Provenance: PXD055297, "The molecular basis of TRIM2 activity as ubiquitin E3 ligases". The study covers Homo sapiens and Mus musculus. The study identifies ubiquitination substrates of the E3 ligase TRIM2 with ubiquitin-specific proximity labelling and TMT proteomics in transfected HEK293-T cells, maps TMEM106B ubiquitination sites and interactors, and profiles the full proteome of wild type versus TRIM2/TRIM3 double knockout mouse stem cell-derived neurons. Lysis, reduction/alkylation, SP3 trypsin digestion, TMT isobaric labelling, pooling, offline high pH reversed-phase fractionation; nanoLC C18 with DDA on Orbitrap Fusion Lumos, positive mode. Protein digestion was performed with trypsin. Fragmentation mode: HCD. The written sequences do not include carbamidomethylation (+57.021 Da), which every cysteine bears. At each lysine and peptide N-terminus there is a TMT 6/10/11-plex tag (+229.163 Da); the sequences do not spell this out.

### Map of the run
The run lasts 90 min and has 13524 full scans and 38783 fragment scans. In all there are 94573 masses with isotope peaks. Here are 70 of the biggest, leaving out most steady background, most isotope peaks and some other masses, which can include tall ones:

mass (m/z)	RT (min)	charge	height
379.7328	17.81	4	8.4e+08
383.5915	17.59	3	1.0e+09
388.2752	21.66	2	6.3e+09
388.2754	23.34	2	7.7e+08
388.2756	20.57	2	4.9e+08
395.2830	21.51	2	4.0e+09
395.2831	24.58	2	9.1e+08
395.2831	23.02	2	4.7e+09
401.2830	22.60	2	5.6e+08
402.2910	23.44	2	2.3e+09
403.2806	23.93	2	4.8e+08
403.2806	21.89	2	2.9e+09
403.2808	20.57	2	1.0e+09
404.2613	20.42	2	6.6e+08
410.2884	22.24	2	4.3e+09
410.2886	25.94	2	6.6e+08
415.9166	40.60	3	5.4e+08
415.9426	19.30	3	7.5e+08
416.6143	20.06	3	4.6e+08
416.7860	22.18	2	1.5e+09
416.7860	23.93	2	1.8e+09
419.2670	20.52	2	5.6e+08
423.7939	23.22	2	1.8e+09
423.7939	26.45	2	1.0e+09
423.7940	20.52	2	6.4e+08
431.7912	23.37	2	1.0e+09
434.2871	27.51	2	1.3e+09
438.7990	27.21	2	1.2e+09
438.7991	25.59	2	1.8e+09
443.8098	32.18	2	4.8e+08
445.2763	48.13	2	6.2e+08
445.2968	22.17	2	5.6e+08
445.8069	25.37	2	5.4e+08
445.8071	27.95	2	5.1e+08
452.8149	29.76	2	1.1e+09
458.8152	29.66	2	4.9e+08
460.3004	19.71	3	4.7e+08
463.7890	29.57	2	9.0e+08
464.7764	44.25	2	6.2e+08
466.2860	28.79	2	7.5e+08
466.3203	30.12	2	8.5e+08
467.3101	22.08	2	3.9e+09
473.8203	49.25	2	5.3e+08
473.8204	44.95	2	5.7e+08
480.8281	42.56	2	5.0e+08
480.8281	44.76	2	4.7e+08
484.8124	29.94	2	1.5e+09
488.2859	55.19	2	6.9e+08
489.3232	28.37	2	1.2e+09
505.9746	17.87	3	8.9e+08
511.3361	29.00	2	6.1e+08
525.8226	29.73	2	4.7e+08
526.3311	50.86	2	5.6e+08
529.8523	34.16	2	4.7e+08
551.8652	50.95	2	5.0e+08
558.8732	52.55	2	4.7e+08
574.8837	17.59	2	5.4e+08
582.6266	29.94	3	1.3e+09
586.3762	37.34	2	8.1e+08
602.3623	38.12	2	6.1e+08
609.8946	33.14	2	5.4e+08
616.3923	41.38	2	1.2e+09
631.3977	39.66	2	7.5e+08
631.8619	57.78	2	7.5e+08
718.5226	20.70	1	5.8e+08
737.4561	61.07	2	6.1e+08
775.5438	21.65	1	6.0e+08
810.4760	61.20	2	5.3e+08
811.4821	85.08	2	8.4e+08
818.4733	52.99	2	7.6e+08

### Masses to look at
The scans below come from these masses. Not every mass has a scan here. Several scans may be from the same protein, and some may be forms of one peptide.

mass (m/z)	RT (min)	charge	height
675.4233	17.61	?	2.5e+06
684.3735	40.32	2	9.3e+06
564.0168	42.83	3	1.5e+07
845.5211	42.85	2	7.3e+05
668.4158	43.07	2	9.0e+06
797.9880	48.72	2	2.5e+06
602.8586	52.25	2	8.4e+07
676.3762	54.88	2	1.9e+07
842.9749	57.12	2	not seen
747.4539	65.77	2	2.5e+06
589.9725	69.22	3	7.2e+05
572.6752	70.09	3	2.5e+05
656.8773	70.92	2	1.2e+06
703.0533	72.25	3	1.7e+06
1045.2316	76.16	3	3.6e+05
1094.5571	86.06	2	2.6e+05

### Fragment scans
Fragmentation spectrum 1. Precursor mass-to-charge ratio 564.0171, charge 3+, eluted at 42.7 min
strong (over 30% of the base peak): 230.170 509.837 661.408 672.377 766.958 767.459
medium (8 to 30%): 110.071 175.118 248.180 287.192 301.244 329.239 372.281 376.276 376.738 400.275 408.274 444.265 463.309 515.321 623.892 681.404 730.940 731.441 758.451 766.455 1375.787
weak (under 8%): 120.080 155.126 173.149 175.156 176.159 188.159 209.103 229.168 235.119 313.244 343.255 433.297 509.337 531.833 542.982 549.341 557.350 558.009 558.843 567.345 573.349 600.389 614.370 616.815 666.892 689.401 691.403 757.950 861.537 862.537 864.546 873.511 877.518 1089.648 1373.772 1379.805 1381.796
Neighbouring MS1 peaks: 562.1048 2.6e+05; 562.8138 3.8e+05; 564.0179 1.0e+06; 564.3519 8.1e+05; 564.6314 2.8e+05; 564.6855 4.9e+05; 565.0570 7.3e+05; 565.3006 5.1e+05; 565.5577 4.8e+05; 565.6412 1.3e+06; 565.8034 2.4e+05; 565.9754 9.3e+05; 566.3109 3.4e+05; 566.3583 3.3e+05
Plausible peptides:
- VDLDKPTSK, 0.99
Protein: Trans-Golgi network integral membrane protein 1 (Tgoln1, Q62313) (or a close relative)
Peak identities:
376.28 → y1
463.31 → y2
661.41 → y4
509.84 → y5++
567.35 → y6++
623.89 → y7++
681.40 → y8++
329.24 → b1
444.27 → b2
557.35 → b3
672.38 → b4
515.32 → b5++
614.37 → b7++
301.24 → a1
558.01 → p-H2O+++
230.17 → cleaved tag

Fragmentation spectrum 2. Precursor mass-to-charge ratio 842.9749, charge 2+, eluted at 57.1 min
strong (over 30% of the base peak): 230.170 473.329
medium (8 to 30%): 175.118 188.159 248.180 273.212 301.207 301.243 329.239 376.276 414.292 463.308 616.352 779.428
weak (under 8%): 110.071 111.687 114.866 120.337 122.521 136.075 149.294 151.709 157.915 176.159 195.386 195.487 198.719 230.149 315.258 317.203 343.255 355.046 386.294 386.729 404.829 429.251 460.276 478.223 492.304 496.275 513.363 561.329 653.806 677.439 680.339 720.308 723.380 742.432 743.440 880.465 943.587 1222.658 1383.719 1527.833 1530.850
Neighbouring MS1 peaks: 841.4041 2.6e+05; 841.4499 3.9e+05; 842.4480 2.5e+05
Plausible peptides:
- AISDYTQTLSK, 0.90
Protein: Heparan sulfate glucosamine 3-O-sulfotransferase 3A1 (Hs3st3a1, Q8BKN6) (or a close relative)
Peak identities:
376.28 → y1
463.31 → y2
677.44 → y4
301.21 → b1
414.29 → b2
616.35 → b4
779.43 → b5
880.47 → b6
1222.66 → b9
273.21 → a1
386.29 → a2
473.33 → a3
136.08 → imm Y
230.17 → cleaved tag

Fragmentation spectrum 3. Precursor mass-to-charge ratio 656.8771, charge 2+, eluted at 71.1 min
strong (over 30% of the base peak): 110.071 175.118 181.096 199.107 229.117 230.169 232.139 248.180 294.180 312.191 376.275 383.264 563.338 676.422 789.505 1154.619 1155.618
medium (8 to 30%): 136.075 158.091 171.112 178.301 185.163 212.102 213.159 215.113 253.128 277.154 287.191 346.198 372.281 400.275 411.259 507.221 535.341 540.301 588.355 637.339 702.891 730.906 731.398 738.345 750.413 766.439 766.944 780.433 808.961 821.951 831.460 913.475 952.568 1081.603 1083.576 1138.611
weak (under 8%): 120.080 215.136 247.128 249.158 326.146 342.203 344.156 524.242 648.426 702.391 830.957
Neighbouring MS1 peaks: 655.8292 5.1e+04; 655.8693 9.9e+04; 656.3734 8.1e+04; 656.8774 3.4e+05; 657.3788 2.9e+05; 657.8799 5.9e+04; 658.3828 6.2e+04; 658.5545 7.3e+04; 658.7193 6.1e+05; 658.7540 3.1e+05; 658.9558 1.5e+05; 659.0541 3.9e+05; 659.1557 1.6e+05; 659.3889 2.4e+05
Plausible peptides:
- GIYLLYEGR, 0.99
Protein: Translational activator of cytochrome c oxidase 1 (Taco1, Q8K0Z7)
Peak identities:
175.12 → y1
232.14 → y2
524.24 → y4
750.41 → y6
913.48 → y7
287.19 → b1
400.28 → b2
563.34 → b3
676.42 → b4
789.51 → b5
952.57 → b6
1081.60 → b7
158.09 → y1-NH3
215.11 → y2-NH3
344.16 → y3-NH3
507.22 → y4-NH3
372.28 → a2
535.34 → a3
648.43 → a4
136.08 → imm Y
230.17 → cleaved tag

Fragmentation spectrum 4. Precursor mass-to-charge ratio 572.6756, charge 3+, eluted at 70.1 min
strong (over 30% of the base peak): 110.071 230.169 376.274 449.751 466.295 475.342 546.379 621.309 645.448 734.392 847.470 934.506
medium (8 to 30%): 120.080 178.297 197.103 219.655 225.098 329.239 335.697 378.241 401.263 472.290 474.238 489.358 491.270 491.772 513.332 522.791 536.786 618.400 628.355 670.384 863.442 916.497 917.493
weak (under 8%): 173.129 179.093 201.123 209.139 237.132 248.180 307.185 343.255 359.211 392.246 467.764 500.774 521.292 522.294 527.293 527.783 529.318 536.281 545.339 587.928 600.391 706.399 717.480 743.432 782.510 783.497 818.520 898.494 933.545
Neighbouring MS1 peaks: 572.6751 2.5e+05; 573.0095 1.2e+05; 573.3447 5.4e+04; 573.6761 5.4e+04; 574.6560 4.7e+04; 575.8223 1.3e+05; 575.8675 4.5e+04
Plausible peptides:
- EDFLLSHVAVK, 0.99
Protein: Zinc finger protein 335 (Znf335, A2A5K6)
Peak identities:
376.27 → y1
475.34 → y2
546.38 → y3
645.45 → y4
782.51 → y5
359.21 → b1
474.24 → b2
621.31 → b3
734.39 → b4
847.47 → b5
934.51 → b6
536.28 → b7++
916.50 → b6-H2O
706.40 → a4
173.13 → LS-CO internal
197.10 → SH-CO internal
201.12 → LS internal
209.14 → HV-CO internal
225.10 → SH internal
237.13 → HV internal
110.07 → imm H
120.08 → imm F
230.17 → cleaved tag
536.79 → b7++ M+1
917.49 → b6-H2O M+1

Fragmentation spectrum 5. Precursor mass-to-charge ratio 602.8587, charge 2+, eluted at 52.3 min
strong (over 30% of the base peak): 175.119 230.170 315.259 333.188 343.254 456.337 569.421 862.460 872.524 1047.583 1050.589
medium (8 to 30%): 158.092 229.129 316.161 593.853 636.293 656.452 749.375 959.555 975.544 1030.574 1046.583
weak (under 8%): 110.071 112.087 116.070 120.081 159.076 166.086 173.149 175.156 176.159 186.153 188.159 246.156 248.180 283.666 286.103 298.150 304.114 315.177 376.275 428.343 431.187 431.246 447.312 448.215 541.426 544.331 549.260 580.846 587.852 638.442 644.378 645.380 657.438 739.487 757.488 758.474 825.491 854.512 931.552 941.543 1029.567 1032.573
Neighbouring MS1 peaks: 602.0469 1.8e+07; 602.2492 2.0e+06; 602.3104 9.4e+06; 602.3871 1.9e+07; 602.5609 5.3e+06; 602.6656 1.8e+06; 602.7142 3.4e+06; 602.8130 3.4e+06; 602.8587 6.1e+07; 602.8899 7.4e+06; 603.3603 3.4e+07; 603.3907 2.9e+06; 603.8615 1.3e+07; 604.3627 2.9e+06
Plausible peptides:
- LLLSTDSAR, 0.99
Protein: Amino acid transporter heavy chain SLC3A2 (Slc3a2, P10852)
Peak identities:
175.12 → y1
246.16 → y2
333.19 → y3
448.22 → y4
549.26 → y5
636.29 → y6
749.38 → y7
862.46 → y8
343.25 → b1
456.34 → b2
569.42 → b3
656.45 → b4
872.52 → b6
959.56 → b7
158.09 → y1-NH3
229.13 → y2-NH3
315.18 → y3-H2O
316.16 → y3-NH3
431.19 → y4-NH3
638.44 → b4-H2O
739.49 → b5-H2O
854.51 → b6-H2O
941.54 → b7-H2O
315.26 → a1
428.34 → a2
541.43 → a3
593.85 → p-H2O++
159.08 → SA internal
286.10 → STD-H2O internal
304.11 → STD internal
112.09 → imm R-NH3
230.17 → cleaved tag

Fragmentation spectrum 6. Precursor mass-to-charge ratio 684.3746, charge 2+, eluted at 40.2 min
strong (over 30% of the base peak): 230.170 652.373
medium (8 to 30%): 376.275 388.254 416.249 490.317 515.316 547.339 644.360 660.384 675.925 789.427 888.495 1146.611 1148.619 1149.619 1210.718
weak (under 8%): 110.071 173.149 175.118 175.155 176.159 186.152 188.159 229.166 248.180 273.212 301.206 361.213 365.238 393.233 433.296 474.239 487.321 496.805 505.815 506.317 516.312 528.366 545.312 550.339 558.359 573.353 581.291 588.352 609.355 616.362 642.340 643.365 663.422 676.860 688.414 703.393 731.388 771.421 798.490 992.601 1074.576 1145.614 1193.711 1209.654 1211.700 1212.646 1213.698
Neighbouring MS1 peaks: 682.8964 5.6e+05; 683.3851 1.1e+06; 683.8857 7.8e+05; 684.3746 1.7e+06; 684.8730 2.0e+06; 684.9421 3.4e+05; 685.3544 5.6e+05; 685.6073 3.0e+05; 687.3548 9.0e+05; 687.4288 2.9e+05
Plausible peptides:
- WVESM(ox)GGK, 0.99
Protein: Hsc70-interacting protein (St13, Q99L47) (or a close relative)
Peak identities:
376.28 → y1
433.30 → y2
490.32 → y3
416.25 → b1
515.32 → b2
644.36 → b3
731.39 → b4
573.35 → y4-CH4SO
660.38 → y5-CH4SO
789.43 → y6-CH4SO
888.50 → y7-CH4SO
388.25 → a1
487.32 → a2
616.36 → a3
703.39 → a4
652.37 → p-CH4SO++
230.17 → cleaved tag

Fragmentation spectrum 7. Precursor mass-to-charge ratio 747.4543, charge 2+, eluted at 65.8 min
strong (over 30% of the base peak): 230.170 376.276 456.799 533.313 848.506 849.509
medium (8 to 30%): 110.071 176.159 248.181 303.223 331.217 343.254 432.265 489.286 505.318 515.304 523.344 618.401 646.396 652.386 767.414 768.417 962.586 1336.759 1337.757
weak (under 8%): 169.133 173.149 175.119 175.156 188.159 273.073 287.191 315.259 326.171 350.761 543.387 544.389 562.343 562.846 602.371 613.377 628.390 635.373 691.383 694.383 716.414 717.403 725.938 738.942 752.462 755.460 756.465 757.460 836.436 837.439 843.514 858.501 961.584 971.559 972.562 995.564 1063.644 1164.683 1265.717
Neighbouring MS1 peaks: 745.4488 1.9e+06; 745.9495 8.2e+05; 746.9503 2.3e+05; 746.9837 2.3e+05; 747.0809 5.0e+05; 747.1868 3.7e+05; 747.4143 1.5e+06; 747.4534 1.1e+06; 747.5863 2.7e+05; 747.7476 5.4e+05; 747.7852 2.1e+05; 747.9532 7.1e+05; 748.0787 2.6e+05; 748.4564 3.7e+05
Plausible peptides:
- TTTLPVEFK, 0.99
Protein: CCN family member 2 (Ccn2, P29268)
Peak identities:
376.28 → y1
523.34 → y2
652.39 → y3
848.51 → y5
961.58 → y6
331.22 → b1
432.27 → b2
533.31 → b3
646.40 → b4
971.56 → b7
515.30 → b3-H2O
628.39 → b4-H2O
303.22 → a1
505.32 → a3
618.40 → a4
738.94 → p-NH3++
326.17 → PVE internal
230.17 → cleaved tag

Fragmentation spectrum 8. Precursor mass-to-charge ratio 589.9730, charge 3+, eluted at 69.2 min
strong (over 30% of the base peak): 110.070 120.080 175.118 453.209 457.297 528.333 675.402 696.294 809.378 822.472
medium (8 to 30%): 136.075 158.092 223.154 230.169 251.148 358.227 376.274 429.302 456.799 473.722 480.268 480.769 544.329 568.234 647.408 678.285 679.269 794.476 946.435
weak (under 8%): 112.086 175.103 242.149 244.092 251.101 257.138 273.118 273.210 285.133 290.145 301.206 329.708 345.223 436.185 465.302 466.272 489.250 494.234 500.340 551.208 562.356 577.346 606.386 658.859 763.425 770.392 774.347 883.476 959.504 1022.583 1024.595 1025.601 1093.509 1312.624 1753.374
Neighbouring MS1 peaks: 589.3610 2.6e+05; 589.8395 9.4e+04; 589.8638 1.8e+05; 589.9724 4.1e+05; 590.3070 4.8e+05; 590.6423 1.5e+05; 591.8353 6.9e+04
Plausible peptides:
- AGVAFFHLQDYDR, 0.99
Protein: Tetratricopeptide repeat protein 9C (Ttc9c, Q810A3)
Peak identities:
175.12 → y1
290.15 → y2
453.21 → y3
568.23 → y4
696.29 → y5
809.38 → y6
946.44 → y7
473.72 → y7++
1093.51 → y8
301.21 → b1
358.23 → b2
457.30 → b3
528.33 → b4
675.40 → b5
822.47 → b6
480.27 → b7++
158.09 → y1-NH3
273.12 → y2-NH3
436.19 → y3-NH3
551.21 → y4-NH3
678.29 → y5-H2O
679.27 → y5-NH3
273.21 → a1
429.30 → a3
500.34 → a4
647.41 → a5
794.48 → a6
223.15 → HL-CO internal
242.15 → LQ internal
244.09 → QD internal
251.15 → HL internal
257.14 → FH-CO internal
285.13 → FH internal
494.23 → HLQD internal
110.07 → imm H
112.09 → imm R-NH3
120.08 → imm F
136.08 → imm Y
230.17 → cleaved tag
480.77 → b7++ M+1

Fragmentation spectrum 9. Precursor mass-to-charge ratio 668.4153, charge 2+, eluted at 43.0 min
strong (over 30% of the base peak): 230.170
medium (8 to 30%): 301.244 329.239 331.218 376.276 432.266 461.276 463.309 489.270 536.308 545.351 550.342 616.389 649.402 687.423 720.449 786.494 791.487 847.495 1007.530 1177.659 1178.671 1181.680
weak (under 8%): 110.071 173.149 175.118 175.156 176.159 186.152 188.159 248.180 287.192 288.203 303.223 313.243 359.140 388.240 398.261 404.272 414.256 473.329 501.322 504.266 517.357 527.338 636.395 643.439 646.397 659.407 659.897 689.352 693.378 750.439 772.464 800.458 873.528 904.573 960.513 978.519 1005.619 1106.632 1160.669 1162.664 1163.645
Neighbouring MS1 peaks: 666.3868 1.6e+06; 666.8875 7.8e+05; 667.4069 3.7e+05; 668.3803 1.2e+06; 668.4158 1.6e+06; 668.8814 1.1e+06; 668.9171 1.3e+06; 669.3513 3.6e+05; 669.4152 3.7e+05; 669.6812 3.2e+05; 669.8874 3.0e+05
Plausible peptides:
- TTLAAVSSK, 0.99
Protein: Trans-Golgi network integral membrane protein 1 (Tgoln1, Q62313) (or a close relative)
Peak identities:
376.28 → y1
463.31 → y2
550.34 → y3
720.45 → y5
791.49 → y6
904.57 → y7
1005.62 → y8
331.22 → b1
432.27 → b2
545.35 → b3
616.39 → b4
687.42 → b5
786.49 → b6
873.53 → b7
414.26 → b2-H2O
527.34 → b3-H2O
303.22 → a1
404.27 → a2
517.36 → a3
659.41 → p-H2O++
230.17 → cleaved tag
Likely co-fragmented peptide: VCPTICK (2+), giving b2 489.27, y2 536.31, y4 750.44, b5 800.46, y5 847.50, y6 1007.53

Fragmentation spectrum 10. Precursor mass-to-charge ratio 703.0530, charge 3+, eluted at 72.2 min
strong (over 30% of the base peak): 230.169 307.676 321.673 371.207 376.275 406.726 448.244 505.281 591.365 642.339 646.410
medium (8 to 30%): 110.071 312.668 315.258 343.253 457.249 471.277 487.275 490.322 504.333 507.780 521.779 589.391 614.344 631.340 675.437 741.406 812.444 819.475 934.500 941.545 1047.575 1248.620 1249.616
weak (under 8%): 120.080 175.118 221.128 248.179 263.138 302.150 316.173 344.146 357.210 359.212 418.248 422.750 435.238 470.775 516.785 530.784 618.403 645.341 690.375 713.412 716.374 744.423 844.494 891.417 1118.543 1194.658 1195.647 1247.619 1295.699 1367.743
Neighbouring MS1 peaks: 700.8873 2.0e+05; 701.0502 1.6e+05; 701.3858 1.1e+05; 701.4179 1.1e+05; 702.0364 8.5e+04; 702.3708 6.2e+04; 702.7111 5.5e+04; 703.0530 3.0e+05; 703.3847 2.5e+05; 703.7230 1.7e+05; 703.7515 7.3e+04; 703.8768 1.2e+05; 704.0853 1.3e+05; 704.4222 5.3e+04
Plausible peptides:
- STSHVATFLDDLSQK, 0.99
Protein: Neurolysin, mitochondrial (Nln, Q91YP2)
Peak identities:
376.28 → y1
504.33 → y2
591.37 → y3
819.48 → y5
934.50 → y6
1194.66 → y8
1295.70 → y9
418.25 → b2
505.28 → b3
642.34 → b4
321.67 → b4++
741.41 → b5
371.21 → b5++
812.44 → b6
406.73 → b6++
457.25 → b7++
530.78 → b8++
487.28 → b3-H2O
312.67 → b4-H2O++
448.24 → b7-H2O++
521.78 → b8-H2O++
614.34 → a4
713.41 → a5
344.15 → LDD internal
110.07 → imm H
120.08 → imm F
230.17 → cleaved tag
Likely co-fragmented peptide: TYHILTPLPPEELK (3+), giving y3 618.40, b3 631.34, b4 744.42, y5 844.49, y6 941.55

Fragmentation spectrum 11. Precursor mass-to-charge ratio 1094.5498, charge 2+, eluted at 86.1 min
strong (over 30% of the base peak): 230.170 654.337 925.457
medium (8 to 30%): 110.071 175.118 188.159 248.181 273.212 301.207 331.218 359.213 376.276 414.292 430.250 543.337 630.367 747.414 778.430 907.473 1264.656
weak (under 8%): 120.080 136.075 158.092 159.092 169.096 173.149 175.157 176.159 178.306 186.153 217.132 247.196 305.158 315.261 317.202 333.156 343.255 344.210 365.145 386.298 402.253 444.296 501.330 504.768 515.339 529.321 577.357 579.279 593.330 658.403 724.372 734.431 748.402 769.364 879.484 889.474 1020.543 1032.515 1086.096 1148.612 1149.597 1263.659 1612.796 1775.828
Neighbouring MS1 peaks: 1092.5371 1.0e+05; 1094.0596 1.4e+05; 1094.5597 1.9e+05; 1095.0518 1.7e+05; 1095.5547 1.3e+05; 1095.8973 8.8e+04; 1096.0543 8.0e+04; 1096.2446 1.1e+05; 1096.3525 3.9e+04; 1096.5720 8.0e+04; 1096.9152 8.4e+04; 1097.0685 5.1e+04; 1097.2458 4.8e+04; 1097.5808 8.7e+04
Plausible peptides:
- EALSSW(kyn)LQDGVDGFQFR, 0.90
Protein: Amino acid transporter heavy chain SLC3A2 (Slc3a2, P10852)
Peak identities:
175.12 → y1
654.34 → y5
769.36 → y6
925.46 → y8
359.21 → b1
430.25 → b2
543.34 → b3
630.37 → b4
907.47 → b6
1020.54 → b7
1148.61 → b8
1263.66 → b9
158.09 → y1-NH3
305.16 → y2-NH3
889.47 → b6-H2O
331.22 → a1
402.25 → a2
515.34 → a3
879.48 → a6
333.16 → GFQ internal
365.15 → SSW(kyn) internal
120.08 → imm F
159.09 → imm W
230.17 → cleaved tag

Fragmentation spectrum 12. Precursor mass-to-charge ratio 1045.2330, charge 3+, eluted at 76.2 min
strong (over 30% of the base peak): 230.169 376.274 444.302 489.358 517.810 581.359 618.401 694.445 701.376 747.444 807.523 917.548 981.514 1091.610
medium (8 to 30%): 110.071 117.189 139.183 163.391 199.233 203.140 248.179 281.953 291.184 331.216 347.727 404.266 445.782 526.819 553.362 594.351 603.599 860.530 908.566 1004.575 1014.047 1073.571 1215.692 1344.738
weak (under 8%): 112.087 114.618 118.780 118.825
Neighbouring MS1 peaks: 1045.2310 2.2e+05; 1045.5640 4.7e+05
Plausible peptides:
- TIHLLTSGYEGLGNTQQSSGLEEIK, 0.99
Protein: MIT domain-containing protein 1 (Mitd1, Q8VDV8)
Peak identities:
376.27 → y1
489.36 → y2
618.40 → y3
747.44 → y4
860.53 → y5
917.55 → y6
1004.58 → y7
1091.61 → y8
331.22 → b1
444.30 → b2
581.36 → b3
291.18 → b3++
694.45 → b4
347.73 → b4++
807.52 → b5
404.27 → b5++
908.57 → b6
526.82 → b8++
1215.69 → b9
1344.74 → b10
701.38 → b11++
445.78 → b6-H2O++
517.81 → b8-H2O++
553.36 → a3
110.07 → imm H
230.17 → cleaved tag

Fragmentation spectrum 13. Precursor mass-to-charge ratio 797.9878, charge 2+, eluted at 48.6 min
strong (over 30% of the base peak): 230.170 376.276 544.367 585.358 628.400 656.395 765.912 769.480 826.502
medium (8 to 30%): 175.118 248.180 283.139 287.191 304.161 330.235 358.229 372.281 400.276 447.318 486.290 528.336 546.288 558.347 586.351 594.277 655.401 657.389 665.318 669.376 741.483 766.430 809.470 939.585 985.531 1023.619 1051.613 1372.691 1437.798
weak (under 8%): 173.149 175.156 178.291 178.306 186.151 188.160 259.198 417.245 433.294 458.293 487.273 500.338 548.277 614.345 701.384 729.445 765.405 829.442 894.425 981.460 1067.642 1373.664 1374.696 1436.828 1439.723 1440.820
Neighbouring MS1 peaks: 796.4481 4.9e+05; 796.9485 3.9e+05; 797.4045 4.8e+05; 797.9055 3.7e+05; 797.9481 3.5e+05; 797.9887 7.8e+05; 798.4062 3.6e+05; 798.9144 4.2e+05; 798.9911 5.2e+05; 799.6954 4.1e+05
Plausible peptides:
- GLQGALPGQPAK, 0.99
Protein: Amino acid transporter heavy chain SLC3A2 (Slc3a2, P10852)
Peak identities:
376.28 → y1
447.32 → y2
544.37 → y3
729.45 → y5
826.50 → y6
939.59 → y7
1067.64 → y9
287.19 → b1
400.28 → b2
528.34 → b3
585.36 → b4
656.40 → b5
769.48 → b6
1051.61 → b9
655.40 → y4-NH3
809.47 → y6-NH3
259.20 → a1
372.28 → a2
500.34 → a3
628.40 → a5
741.48 → a6
1023.62 → a9
283.14 → PGQ internal
230.17 → cleaved tag

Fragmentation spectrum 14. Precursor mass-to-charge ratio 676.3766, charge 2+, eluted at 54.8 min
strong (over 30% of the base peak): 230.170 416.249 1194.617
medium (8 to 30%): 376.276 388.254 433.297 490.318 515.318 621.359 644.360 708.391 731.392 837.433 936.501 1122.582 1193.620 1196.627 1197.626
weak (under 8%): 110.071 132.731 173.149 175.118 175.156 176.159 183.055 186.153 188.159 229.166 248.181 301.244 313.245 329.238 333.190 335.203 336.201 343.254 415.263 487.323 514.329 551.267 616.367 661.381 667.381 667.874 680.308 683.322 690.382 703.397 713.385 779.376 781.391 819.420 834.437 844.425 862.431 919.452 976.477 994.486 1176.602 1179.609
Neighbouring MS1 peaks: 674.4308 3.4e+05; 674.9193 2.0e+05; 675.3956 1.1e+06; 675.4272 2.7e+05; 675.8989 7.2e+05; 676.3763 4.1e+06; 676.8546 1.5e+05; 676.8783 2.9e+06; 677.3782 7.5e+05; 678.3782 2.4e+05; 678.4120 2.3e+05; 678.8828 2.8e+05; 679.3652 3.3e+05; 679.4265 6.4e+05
Against scan 6, this peptide measures about 16.00 Da lighter. Recurring here: scan 6's b1, b2, b3, b4, y1, y2 and y3.
Plausible peptides:
- WVESMGGK, 0.99
Protein: Hsc70-interacting protein (St13, Q99L47) (or a close relative)
Peak identities:
376.28 → y1
433.30 → y2
490.32 → y3
621.36 → y4
708.39 → y5
837.43 → y6
936.50 → y7
416.25 → b1
515.32 → b2
644.36 → b3
731.39 → b4
862.43 → b5
919.45 → b6
976.48 → b7
690.38 → y5-H2O
819.42 → y6-H2O
713.39 → b4-H2O
844.43 → b5-H2O
388.25 → a1
487.32 → a2
616.37 → a3
703.40 → a4
834.44 → a5
230.17 → cleaved tag

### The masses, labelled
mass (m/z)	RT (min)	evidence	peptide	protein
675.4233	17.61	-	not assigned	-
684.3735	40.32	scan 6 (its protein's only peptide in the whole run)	WVESM(ox)GGK	St13 (or a close relative) (rests on one peptide)
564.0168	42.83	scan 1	VDLDKPTSK	Tgoln1 (or a close relative)
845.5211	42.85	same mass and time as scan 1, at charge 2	VDLDKPTSK	Tgoln1 (or a close relative)
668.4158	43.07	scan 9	TTLAAVSSK	Tgoln1 (or a close relative)
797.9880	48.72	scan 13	GLQGALPGQPAK	Slc3a2
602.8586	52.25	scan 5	LLLSTDSAR	Slc3a2
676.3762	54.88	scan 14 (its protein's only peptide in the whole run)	WVESMGGK	St13 (or a close relative) (rests on one peptide)
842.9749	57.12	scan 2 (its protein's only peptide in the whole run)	AISDYTQTLSK	Hs3st3a1 (or a close relative) (rests on one peptide)
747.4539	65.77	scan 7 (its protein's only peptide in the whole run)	TTTLPVEFK	Ccn2 (rests on one peptide)
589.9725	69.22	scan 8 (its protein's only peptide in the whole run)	AGVAFFHLQDYDR	Ttc9c (rests on one peptide)
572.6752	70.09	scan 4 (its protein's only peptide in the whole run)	EDFLLSHVAVK	Znf335 (rests on one peptide)
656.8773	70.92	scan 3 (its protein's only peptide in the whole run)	GIYLLYEGR	Taco1 (rests on one peptide)
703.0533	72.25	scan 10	STSHVATFLDDLSQK	Nln
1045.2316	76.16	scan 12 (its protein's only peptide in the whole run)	TIHLLTSGYEGLGNTQQSSGLEEIK	Mitd1 (rests on one peptide)
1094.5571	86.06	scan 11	EALSSW(kyn)LQDGVDGFQFR	Slc3a2

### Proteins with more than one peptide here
- Scans 1 and 9: 2 peptides of Trans-Golgi network integral membrane protein 1 (Tgoln1, Q62313). These scans cover residues 73-81 and 172-180 of its 353 residues. Each could also come from a close relative.
- Scans 5, 11 and 13: 3 peptides of Amino acid transporter heavy chain SLC3A2 (Slc3a2, P10852). These scans cover residues 226-242, 367-378 and 488-496 of its 526 residues.